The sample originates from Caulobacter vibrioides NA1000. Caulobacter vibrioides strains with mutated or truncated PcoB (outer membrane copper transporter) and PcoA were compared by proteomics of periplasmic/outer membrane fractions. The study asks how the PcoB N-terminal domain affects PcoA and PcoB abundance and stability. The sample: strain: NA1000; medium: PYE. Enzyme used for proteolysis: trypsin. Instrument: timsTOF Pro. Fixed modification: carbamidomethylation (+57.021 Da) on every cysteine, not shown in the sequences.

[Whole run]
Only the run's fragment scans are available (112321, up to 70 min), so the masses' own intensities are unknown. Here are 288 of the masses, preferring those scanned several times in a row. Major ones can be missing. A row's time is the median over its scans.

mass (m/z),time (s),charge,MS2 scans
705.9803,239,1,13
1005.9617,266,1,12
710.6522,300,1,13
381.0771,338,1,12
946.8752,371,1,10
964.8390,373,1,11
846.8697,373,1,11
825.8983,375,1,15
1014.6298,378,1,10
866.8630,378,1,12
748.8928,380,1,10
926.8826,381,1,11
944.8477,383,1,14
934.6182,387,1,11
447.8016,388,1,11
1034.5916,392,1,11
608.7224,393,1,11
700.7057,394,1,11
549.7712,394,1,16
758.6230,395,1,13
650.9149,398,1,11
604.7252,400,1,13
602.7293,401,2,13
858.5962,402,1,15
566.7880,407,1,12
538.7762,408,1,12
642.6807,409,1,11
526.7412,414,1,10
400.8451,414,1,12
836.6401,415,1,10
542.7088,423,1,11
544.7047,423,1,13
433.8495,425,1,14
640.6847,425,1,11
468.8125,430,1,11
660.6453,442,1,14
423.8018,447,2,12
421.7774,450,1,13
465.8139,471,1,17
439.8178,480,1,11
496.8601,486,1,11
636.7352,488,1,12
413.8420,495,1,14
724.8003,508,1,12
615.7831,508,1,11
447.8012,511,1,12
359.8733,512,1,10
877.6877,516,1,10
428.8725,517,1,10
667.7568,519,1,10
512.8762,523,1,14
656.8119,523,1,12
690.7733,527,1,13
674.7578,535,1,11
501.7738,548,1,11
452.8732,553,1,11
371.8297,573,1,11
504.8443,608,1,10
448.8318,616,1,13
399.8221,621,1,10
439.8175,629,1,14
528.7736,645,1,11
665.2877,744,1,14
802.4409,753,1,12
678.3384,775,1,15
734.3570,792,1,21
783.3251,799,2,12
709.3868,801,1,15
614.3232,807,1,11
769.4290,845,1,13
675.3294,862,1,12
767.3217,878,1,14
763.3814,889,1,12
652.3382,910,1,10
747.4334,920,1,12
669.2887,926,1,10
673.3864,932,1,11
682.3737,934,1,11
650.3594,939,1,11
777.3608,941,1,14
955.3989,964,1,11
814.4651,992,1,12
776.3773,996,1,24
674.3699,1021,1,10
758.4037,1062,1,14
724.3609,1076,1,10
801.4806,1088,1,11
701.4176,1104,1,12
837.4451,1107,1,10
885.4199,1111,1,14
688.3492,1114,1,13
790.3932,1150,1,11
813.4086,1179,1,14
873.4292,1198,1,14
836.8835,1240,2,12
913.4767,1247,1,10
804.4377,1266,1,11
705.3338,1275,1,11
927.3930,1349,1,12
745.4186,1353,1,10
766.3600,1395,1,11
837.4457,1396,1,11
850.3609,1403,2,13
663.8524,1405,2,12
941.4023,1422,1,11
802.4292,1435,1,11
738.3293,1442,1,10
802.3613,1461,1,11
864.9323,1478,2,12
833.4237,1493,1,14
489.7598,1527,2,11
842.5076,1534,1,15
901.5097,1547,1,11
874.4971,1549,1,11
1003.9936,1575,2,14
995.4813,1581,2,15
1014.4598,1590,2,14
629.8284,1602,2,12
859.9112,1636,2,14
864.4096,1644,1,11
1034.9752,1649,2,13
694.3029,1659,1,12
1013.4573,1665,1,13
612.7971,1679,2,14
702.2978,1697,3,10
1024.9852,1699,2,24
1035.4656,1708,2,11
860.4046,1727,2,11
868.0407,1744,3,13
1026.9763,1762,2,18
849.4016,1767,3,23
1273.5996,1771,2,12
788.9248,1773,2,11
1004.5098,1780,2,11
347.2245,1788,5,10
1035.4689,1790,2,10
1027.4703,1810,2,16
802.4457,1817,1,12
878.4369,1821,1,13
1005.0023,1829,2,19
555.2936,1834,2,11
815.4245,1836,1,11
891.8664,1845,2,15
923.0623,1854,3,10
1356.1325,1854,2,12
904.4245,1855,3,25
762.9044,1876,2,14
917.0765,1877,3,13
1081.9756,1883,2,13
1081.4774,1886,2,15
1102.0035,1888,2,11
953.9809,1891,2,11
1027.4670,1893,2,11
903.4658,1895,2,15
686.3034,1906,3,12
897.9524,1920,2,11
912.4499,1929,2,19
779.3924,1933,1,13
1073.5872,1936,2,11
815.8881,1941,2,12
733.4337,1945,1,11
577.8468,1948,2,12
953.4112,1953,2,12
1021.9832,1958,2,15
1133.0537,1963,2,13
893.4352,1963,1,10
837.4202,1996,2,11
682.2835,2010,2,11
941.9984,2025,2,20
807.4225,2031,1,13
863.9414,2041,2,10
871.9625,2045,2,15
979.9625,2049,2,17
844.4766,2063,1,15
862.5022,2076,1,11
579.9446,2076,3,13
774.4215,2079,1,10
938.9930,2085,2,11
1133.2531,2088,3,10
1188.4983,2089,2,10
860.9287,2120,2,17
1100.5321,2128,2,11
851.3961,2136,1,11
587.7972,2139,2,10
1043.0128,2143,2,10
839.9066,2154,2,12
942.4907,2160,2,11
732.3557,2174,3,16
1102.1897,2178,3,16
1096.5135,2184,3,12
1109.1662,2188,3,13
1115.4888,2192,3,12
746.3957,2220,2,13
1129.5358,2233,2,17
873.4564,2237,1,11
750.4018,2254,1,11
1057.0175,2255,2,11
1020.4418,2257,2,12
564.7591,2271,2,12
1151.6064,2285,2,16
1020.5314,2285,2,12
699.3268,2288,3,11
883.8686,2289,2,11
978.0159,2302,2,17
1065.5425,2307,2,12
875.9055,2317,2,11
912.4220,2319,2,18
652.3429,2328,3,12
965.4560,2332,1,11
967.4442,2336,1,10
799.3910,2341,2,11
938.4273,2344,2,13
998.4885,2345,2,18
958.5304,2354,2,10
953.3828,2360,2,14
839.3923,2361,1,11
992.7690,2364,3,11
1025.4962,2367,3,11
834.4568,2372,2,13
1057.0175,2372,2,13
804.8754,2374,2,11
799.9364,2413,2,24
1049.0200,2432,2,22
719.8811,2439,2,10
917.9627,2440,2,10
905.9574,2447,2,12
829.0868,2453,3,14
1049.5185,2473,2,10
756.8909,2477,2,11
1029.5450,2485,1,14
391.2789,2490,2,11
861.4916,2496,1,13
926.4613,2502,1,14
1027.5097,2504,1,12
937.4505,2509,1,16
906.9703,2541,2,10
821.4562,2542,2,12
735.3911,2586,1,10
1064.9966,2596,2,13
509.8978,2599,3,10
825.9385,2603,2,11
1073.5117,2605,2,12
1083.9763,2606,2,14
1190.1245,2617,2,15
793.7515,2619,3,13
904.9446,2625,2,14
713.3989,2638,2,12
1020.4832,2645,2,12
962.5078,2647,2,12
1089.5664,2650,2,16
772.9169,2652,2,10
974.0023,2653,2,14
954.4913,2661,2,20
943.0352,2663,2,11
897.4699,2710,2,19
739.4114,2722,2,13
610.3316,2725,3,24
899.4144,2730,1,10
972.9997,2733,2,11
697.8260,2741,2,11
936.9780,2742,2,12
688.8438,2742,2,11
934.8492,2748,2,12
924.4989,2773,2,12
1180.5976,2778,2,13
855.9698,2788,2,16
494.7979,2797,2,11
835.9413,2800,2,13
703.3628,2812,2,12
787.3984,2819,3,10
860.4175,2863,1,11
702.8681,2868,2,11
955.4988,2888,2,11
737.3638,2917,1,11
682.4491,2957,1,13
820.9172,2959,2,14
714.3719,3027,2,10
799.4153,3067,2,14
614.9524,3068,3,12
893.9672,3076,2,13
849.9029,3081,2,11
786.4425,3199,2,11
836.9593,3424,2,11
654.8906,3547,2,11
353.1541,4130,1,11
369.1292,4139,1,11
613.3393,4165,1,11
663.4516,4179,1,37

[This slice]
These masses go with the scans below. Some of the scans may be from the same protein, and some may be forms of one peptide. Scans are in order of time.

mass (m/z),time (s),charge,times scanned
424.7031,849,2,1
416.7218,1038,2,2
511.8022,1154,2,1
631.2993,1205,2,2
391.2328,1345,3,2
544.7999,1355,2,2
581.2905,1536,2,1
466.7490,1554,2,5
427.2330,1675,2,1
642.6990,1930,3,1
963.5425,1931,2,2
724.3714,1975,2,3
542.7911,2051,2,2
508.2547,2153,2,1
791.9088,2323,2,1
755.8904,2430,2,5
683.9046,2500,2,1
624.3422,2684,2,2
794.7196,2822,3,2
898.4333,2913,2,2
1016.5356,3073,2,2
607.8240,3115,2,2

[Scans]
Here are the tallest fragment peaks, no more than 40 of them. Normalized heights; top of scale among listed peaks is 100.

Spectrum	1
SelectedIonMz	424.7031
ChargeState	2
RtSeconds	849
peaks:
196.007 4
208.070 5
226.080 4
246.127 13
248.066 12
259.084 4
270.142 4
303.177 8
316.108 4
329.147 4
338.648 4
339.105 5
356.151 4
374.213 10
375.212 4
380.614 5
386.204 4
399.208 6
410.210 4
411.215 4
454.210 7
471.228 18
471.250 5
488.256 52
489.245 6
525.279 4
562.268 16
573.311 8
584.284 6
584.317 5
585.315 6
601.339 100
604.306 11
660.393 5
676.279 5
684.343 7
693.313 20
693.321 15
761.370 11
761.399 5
Matched peaks: 303.18 -> y3; 374.21 -> y4; 488.26 -> y5; 601.34 -> y6; 761.37 -> y7; 248.07 -> b2; 471.23 -> y5-NH3; 584.32 -> y6-NH3
Candidate peptides: {"SCLNAGAR": "99%"}

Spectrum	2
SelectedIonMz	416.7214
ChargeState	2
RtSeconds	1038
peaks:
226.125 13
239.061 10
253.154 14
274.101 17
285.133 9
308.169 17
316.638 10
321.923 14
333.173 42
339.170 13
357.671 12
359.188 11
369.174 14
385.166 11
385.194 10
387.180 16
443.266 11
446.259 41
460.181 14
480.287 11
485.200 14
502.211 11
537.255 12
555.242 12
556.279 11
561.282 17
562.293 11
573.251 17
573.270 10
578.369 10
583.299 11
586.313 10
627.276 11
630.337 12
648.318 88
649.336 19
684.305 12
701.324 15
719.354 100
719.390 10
Matched peaks: 333.17 -> y3; 446.26 -> y4; 561.28 -> y5; 648.32 -> y6; 719.35 -> y7; 387.18 -> b4; 369.17 -> b4-H2O; 359.19 -> a4; 274.10 -> ASD internal
Candidate peptides: {"LASDIADK": "99%"}

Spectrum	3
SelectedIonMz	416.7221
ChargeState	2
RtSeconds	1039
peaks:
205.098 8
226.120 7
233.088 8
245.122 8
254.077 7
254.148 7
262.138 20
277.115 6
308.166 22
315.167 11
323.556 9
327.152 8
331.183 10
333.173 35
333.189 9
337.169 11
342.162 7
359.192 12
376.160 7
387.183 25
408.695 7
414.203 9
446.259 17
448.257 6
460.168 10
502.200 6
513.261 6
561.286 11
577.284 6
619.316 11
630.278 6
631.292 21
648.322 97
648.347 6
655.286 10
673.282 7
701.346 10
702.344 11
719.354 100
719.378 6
The same precursor as scan 2 and at about the same time. The peaks in common include that scan's b4, y3, y4, y5, y6 and y7.
Matched peaks: 262.14 -> y2; 333.17 -> y3; 446.26 -> y4; 561.29 -> y5; 648.32 -> y6; 719.35 -> y7; 387.18 -> b4; 315.17 -> y3-H2O; 631.29 -> y6-NH3; 701.35 -> y7-H2O; 254.15 -> b3-H2O; 359.19 -> a4
Candidate peptides: {"LASDIADK": "99%"}

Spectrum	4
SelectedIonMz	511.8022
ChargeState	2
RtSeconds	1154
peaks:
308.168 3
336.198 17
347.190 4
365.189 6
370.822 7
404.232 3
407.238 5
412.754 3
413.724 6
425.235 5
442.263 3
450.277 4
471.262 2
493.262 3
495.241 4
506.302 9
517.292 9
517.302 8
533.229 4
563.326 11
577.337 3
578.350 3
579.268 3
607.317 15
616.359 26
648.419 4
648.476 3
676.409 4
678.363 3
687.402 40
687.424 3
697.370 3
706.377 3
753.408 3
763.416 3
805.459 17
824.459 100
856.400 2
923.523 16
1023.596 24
Matched peaks: 347.19 -> y3; 517.30 -> y5; 616.36 -> y6; 687.40 -> y7; 824.46 -> y8; 923.52 -> y9; 336.20 -> b3; 407.24 -> b4; 506.30 -> b5; 563.33 -> b6; 676.41 -> b7; 805.46 -> b8; 442.26 -> y4-H2O; 308.17 -> VHA internal; 365.19 -> HAVG internal
Candidate peptides: {"VVHAVGIEAK": "99%"}

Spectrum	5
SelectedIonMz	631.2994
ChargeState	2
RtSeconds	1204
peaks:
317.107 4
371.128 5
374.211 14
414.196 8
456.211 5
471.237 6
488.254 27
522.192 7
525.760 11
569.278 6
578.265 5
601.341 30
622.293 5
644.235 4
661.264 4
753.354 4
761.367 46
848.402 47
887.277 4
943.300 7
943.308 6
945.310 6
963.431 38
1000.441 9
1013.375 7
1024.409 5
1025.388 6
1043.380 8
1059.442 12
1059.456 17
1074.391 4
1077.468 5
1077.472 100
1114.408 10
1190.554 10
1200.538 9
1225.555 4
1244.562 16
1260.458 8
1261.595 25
Against scan 1, this peptide measures about 413.19 Da heavier. Recurring here: scan 1's y4, y5, y6 and y7. Moved by the same mass: that scan's b2 to 661.26 (b6 here).
Matched peaks: 374.21 -> y4; 488.25 -> y5; 601.34 -> y6; 761.37 -> y7; 848.40 -> y8; 963.43 -> y9; 1077.47 -> y10; 1190.55 -> y11; 414.20 -> b4; 661.26 -> b6; 471.24 -> y5-NH3; 1059.46 -> y10-H2O; 644.24 -> b6-NH3; 622.29 -> parent-H2O 2+; 1261.60 -> parent; 317.11 -> NDS internal
Candidate peptides: {"AINDSCLNAGAR": "99%"}

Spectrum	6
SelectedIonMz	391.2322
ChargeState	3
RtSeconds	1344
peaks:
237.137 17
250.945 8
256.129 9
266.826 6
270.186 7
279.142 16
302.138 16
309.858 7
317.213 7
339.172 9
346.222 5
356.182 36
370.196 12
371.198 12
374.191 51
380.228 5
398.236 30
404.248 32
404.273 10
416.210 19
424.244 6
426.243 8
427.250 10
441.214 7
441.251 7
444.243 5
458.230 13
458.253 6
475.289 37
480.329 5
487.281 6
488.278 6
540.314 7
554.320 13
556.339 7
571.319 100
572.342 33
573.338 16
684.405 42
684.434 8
Matched peaks: 317.21 -> y3; 404.25 -> y4; 475.29 -> y5; 572.34 -> y6; 237.14 -> b2; 374.19 -> b3; 487.28 -> b4; 458.25 -> y5-NH3; 554.32 -> y6-H2O; 356.18 -> b3-H2O; 256.13 -> PAS internal
Candidate peptides: {"VHHLLPASGLK": "90%"}

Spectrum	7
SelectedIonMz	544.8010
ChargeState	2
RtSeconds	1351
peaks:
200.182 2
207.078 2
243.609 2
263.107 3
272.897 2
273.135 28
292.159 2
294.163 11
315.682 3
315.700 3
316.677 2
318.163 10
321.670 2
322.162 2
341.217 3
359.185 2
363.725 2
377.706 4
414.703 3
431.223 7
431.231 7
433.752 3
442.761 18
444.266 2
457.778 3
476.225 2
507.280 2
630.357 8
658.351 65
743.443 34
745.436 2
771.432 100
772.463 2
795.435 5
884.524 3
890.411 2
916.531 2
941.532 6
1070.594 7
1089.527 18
Matched peaks: 318.16 -> y3; 795.44 -> y7; 294.16 -> b2; 431.22 -> b3; 273.14 -> b4 2+; 658.35 -> b5; 771.43 -> b6; 884.52 -> b7; 442.76 -> b7 2+; 941.53 -> b8; 377.71 -> b6-NH3 2+; 433.75 -> b7-H2O 2+; 630.36 -> a5; 341.22 -> NLL internal
Candidate peptides: {"RHHNLLIGE": "99%"}

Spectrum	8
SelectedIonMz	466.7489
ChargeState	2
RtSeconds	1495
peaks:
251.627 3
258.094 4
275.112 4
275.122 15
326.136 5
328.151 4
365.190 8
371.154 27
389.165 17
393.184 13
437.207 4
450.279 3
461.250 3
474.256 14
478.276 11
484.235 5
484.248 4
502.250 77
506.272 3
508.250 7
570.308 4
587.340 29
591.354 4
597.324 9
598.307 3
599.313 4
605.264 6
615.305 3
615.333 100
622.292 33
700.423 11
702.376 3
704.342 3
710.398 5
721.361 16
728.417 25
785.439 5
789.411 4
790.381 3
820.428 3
Relative to scan 7, the neutral mass is about 156.10 Da lighter. Shifted by that mass: that scan's b3 to 275.12 (b2 here), b5 to 502.25 (b4 here), b6 to 615.33 (b5 here), b7 to 728.42 (b6 here), b8 to 785.44 (b7 here).
Matched peaks: 275.12 -> b2; 389.17 -> b3; 502.25 -> b4; 251.63 -> b4 2+; 615.33 -> b5; 728.42 -> b6; 785.44 -> b7; 371.15 -> b3-H2O; 484.24 -> b4-H2O; 597.32 -> b5-H2O; 598.31 -> b5-NH3; 710.40 -> b6-H2O; 474.26 -> a4; 587.34 -> a5; 700.42 -> a6; 365.19 -> HNL internal; 478.28 -> HNLL internal
Candidate peptides: {"HHNLLIGE": "98%"}

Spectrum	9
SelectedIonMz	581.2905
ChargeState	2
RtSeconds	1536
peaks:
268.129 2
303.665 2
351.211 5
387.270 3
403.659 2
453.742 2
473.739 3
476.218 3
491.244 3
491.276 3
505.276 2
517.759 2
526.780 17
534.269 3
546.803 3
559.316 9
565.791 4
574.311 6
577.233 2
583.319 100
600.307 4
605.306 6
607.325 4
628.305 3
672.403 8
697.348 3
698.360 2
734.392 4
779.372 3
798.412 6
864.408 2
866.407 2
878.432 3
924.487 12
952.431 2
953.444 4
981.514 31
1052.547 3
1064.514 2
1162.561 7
Matched peaks: 534.27 -> y5; 605.31 -> y6; 864.41 -> y8; 476.22 -> y9 2+; 1064.51 -> y10; 628.31 -> b6; 798.41 -> b8
Candidate peptides: {"PLSCVALGCGK": "90%"}

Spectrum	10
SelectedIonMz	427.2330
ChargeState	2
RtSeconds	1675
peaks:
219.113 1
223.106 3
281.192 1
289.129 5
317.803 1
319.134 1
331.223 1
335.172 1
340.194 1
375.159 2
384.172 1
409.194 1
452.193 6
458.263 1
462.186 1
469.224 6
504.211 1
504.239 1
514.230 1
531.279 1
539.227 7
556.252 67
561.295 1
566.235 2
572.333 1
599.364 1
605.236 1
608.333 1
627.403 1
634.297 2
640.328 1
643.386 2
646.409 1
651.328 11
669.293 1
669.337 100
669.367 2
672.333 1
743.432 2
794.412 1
Matched peaks: 469.22 -> y3; 556.25 -> y4; 669.34 -> y5; 335.17 -> y5 2+; 289.13 -> y2-NH3; 452.19 -> y3-NH3; 539.23 -> y4-NH3; 651.33 -> y5-H2O
Candidate peptides: {"AIISYMR": "95%"}

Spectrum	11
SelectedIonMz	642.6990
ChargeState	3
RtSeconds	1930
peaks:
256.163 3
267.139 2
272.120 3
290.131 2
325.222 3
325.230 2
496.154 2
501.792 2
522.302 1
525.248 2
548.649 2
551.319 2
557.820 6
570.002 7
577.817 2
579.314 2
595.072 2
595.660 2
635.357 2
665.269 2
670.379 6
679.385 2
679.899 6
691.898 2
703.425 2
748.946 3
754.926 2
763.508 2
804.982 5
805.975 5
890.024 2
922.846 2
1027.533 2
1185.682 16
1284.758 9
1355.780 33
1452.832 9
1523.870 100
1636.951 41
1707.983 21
Matched peaks: 290.13 -> y3; 256.16 -> b3; 522.30 -> b10 2+; 557.82 -> b11 2+; 1185.68 -> b12; 1284.76 -> b13; 1355.78 -> b14; 1452.83 -> b15; 1523.87 -> b16; 1636.95 -> b17; 1707.98 -> b18; 890.02 -> b19 2+; 272.12 -> y3-H2O
Candidate peptides: {"ALALKPNPTHAAVAPALAAE": "99%"}

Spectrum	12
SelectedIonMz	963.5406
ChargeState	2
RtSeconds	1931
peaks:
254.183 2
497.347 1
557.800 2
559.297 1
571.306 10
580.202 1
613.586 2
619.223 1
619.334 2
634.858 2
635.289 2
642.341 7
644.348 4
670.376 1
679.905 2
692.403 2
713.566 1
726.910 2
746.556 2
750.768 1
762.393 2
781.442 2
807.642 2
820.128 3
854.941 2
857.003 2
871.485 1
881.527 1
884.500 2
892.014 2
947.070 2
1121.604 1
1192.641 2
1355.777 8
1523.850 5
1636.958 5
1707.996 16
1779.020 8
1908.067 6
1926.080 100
Same neutral mass as scan 11, at another charge and at about the same time. Shared peaks include scan 11's b14, b16, b17 and b18.
Matched peaks: 571.31 -> y6; 642.34 -> y7; 1121.60 -> y12; 871.49 -> y18 2+; 497.35 -> b5; 1355.78 -> b14; 726.91 -> b15 2+; 1523.85 -> b16; 1636.96 -> b17; 1708.00 -> b18; 1779.02 -> b19; 1926.08 -> parent
Candidate peptides: {"ALALKPNPTHAAVAPALAAE": "99%"}

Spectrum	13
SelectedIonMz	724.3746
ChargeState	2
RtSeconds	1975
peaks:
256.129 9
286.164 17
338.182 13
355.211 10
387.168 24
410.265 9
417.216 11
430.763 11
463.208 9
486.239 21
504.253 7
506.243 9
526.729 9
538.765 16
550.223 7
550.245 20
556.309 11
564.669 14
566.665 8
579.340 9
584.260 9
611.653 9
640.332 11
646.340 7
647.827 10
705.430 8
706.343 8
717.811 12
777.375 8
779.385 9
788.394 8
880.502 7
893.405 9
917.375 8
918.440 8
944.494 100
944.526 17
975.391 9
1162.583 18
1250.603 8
Matched peaks: 463.21 -> y3; 550.25 -> y4; 1162.58 -> y10; 504.25 -> b5; 486.24 -> b5-H2O; 880.50 -> b9-H2O
Candidate peptides: {"VVSSMPIALSQCR": "90%"}

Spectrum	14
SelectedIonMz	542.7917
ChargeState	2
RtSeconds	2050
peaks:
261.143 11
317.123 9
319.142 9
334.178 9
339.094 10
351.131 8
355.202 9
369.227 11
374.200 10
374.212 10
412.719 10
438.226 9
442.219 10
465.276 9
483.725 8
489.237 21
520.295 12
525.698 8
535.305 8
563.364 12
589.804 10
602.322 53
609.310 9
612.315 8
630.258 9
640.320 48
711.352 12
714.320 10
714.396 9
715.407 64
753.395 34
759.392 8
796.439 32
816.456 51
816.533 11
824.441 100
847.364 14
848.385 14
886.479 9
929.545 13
Matched peaks: 261.14 -> y2; 640.32 -> b7; 753.40 -> b8; 824.44 -> b9; 412.72 -> b9 2+; 796.44 -> a9
Candidate peptides: {"FGHAAGVIALE": "40%"}

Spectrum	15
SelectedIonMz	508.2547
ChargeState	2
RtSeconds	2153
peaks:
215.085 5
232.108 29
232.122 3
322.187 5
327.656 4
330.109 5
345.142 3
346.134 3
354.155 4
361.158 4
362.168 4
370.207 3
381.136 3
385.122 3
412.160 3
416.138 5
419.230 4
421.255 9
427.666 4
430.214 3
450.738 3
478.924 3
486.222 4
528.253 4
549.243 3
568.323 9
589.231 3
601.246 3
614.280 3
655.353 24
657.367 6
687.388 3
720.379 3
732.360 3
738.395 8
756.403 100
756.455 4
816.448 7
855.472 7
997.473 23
Matched peaks: 322.19 -> y2; 421.26 -> y3; 568.32 -> y4; 655.35 -> y5; 756.40 -> y6; 855.47 -> y7; 361.16 -> b3; 738.40 -> y6-H2O; 419.23 -> y7-H2O 2+; 232.11 -> a2
Candidate peptides: {"CVTSFVFR": "99%"}

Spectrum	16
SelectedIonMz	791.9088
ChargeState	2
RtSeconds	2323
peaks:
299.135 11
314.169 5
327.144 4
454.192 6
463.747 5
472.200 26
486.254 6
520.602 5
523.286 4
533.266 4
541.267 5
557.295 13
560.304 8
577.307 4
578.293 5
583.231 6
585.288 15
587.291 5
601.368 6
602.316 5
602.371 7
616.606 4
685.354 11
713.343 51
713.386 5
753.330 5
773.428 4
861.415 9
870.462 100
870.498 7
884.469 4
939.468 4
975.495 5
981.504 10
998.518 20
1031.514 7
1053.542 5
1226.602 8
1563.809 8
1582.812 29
Matched peaks: 601.37 -> y5; 773.43 -> y7; 870.46 -> y8; 998.52 -> y9; 472.20 -> b5; 585.29 -> b6; 713.34 -> b7; 981.50 -> y9-NH3; 454.19 -> b5-H2O
Candidate peptides: {"GGLEDLQPGDDVLVR": "90%"}

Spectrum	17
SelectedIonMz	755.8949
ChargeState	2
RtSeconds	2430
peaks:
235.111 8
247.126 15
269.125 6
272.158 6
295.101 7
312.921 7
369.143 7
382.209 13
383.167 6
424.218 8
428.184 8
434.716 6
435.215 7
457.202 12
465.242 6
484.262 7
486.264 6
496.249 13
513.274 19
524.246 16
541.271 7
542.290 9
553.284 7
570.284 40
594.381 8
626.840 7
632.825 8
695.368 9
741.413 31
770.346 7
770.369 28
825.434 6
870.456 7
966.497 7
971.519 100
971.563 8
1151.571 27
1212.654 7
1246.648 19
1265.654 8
Matched peaks: 247.13 -> y2; 741.41 -> y7; 870.46 -> y8; 457.20 -> b5; 570.28 -> b6; 770.37 -> b8; 966.50 -> b10; 1151.57 -> b12; 369.14 -> b4-NH3; 1246.65 -> b13-H2O; 542.29 -> a6; 382.21 -> PVGQ internal
Candidate peptides: {"QAADALAEPVGQIVE": "99%"}

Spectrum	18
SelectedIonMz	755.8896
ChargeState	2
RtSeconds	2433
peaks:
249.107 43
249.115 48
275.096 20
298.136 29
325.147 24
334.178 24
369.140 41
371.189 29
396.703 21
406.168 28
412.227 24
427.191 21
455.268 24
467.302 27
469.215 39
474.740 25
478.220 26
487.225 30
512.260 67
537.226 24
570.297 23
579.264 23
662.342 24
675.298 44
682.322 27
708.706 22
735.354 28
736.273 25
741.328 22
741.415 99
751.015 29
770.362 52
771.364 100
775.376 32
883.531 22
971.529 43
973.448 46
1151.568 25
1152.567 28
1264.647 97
Same precursor as scan 17 and at about the same time. Shared peaks include that scan's b6, b8, b12 and y7.
Matched peaks: 741.42 -> y7; 570.30 -> b6; 770.36 -> b8; 1151.57 -> b12; 1264.65 -> b13; 369.14 -> b4-NH3; 1152.57 -> b12 M+1
Candidate peptides: {"QAADALAEPVGQIVE": "70%"}

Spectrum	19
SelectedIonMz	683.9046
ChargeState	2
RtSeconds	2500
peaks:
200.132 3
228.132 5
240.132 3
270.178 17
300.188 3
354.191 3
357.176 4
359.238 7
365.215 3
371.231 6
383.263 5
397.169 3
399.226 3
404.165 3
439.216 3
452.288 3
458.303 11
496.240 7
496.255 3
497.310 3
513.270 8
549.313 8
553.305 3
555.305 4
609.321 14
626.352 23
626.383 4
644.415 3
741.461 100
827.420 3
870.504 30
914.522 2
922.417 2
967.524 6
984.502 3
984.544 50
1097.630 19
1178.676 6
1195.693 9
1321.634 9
Matched peaks: 359.24 -> y3; 458.30 -> y4; 644.42 -> y6; 741.46 -> y7; 371.23 -> y7 2+; 870.50 -> y8; 984.54 -> y9; 1097.63 -> y10; 549.31 -> y10 2+; 270.18 -> b3; 383.26 -> b4; 497.31 -> b5; 626.35 -> b6; 967.52 -> y9-NH3; 1178.68 -> y11-H2O; 609.32 -> b6-NH3; 228.13 -> LN internal; 357.18 -> LNE internal
Candidate peptides: {"GIVLNEPSVVALR": "99%"}

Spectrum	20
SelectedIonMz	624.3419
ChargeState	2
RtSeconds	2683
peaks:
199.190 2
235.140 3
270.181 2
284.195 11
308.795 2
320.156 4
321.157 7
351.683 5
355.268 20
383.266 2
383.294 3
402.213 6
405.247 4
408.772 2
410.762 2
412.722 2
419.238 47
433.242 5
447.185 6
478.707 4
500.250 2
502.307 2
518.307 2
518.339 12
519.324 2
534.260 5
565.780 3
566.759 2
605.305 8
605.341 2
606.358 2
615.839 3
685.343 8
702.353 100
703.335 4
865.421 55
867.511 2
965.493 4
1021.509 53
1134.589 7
Matched peaks: 419.24 -> y3; 534.26 -> y4; 605.31 -> y5; 702.35 -> y6; 351.68 -> y6 2+; 865.42 -> y7; 1021.51 -> y9; 1134.59 -> y10; 284.20 -> b3; 383.27 -> b4; 402.21 -> y3-NH3; 685.34 -> y6-NH3; 355.27 -> a4; 615.84 -> parent-NH3 2+; 270.18 -> LGV internal; 433.24 -> LGVY internal; 447.19 -> YPAD internal
Candidate peptides: {"ILGVYPADPFR": "99%"}

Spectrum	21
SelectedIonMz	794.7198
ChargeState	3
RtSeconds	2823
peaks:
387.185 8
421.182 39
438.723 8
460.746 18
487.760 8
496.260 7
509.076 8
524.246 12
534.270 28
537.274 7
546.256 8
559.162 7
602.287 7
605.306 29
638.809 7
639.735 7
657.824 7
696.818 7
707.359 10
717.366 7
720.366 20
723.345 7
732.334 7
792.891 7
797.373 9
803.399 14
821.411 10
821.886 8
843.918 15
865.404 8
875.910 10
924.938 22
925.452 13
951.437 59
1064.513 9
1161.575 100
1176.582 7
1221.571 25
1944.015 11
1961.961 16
Compared with scan 9, this peptide measures about 1220.57 Da heavier. The peaks in common include scan 9's y5, y6 and y10.
Matched peaks: 421.18 -> y4; 534.27 -> y5; 605.31 -> y6; 951.44 -> y9; 1064.51 -> y10; 1161.58 -> y11; 638.81 -> y12 2+; 524.25 -> b5; 720.37 -> b7; 821.41 -> b8; 460.75 -> b9 2+; 496.26 -> b10 2+; 1221.57 -> b12; 924.94 -> b18 2+; 1961.96 -> b19; 803.40 -> b8-H2O; 602.29 -> b12-H2O 2+; 707.36 -> b14-H2O 2+; 387.19 -> TVAD internal
Candidate peptides: {"DHTGLPVTVADDPLSCVALGCGK": "99%"}

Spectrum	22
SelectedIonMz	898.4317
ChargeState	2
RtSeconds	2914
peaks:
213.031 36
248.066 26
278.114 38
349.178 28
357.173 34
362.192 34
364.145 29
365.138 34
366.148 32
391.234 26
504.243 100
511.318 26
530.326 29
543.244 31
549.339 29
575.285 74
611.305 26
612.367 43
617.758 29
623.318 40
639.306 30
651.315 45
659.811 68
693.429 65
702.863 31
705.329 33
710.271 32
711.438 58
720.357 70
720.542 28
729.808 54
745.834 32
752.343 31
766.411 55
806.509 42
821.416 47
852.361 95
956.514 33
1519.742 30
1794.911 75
Against scan 21, this peptide measures about 586.29 Da lighter. Shared peaks include scan 21's b7 and b8. Shifted by that mass: scan 21's y11 to 575.29 (y5 here).
Matched peaks: 278.11 -> y2; 575.29 -> y5; 720.36 -> b7; 821.42 -> b8; 659.81 -> b13 2+
Candidate peptides: {"DHTGLPVTVADDPLSCV": "70%"}

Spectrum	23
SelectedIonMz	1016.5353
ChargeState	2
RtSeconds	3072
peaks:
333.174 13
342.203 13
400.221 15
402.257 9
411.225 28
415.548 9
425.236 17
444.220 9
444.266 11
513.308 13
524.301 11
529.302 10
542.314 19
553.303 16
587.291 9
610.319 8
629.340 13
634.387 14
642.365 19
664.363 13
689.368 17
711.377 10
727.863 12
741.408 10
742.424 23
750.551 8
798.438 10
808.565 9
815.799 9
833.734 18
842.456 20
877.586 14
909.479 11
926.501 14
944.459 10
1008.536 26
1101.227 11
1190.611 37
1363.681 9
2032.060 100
Matched peaks: 333.17 -> y3; 664.36 -> y6; 342.20 -> b3; 542.31 -> b5; 741.41 -> b7; 842.46 -> b8; 587.29 -> y12-NH3 2+; 425.24 -> b4-H2O; 524.30 -> b5-H2O
Candidate peptides: {"LLDTVQATPADTAAALFGEK": "90%"}

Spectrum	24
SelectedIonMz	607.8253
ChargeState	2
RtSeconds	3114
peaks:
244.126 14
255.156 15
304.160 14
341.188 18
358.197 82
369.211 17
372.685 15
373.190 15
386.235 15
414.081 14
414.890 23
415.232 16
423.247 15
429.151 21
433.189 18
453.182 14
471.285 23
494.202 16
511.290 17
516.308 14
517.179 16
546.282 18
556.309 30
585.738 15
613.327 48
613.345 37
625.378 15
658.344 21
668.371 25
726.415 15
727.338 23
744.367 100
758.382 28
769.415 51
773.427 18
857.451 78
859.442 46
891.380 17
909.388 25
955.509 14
Matched peaks: 358.20 -> y3; 471.29 -> y4; 244.13 -> b3; 556.31 -> b6; 613.33 -> b7; 744.37 -> b8; 857.45 -> b9; 727.34 -> b8-NH3
Candidate peptides: {"SGVAQLGMIPIE": "75%"}

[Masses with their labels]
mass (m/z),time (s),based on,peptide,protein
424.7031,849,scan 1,SCLNAGAR,mreB
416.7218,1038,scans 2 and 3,LASDIADK,mreB
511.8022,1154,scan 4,VVHAVGIEAK,mreB
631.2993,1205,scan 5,AINDSCLNAGAR,mreB
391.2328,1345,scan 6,VHHLLPASGLK,prephenate dehydratase (A0A0H3CAK0)
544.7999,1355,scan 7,RHHNLLIGE,mreB
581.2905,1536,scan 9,PLSCVALGCGK,mreB
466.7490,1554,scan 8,HHNLLIGE,mreB
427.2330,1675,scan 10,AIISYMR,mreB
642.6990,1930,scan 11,ALALKPNPTHAAVAPALAAE,prephenate dehydratase (A0A0H3CAK0)
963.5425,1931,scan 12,ALALKPNPTHAAVAPALAAE,prephenate dehydratase (A0A0H3CAK0)
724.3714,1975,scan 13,VVSSMPIALSQCR,prephenate dehydratase (A0A0H3CAK0)
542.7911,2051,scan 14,FGHAAGVIALE (only a guess),"DUF484 domain-containing protein (A0A0H3C6L2), if the peptide is right"
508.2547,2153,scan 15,CVTSFVFR,prephenate dehydratase (A0A0H3CAK0)
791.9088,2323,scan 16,GGLEDLQPGDDVLVR,cspD
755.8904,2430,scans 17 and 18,QAADALAEPVGQIVE,mreB
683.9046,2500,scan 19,GIVLNEPSVVALR,mreB
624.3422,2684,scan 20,ILGVYPADPFR,prephenate dehydratase (A0A0H3CAK0)
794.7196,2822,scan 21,DHTGLPVTVADDPLSCVALGCGK,mreB
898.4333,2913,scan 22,DHTGLPVTVADDPLSCV (uncertain),"mreB, if the peptide is right"
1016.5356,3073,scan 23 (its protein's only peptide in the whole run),LLDTVQATPADTAAALFGEK,Acetyltransferase (A0A0H3C5T4) (rests on one peptide)
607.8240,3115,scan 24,SGVAQLGMIPIE (uncertain),"prephenate dehydratase (A0A0H3CAK0), if the peptide is right"

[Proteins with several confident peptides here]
- Scans 1, 2, 3, 4, 5, 7, 8, 9, 10, 17, 19 and 21: 11 peptides of Cell shape-determining protein MreB (mreB, A0A0H3C7V4). These scans cover residues 30-42, 49-58, 122-133, 194-209, 254-268, 281-288 and 308-330 of its 347 residues. Scans 18 and 22 may belong here too.
- Scans 6, 11, 12, 13, 15 and 20: 5 peptides of prephenate dehydratase (CCNA_03028, A0A0H3CAK0). These scans cover residues 66-76, 102-114, 136-155, 194-201 and 269-279 of its 283 residues. Scan 24 may belong here too.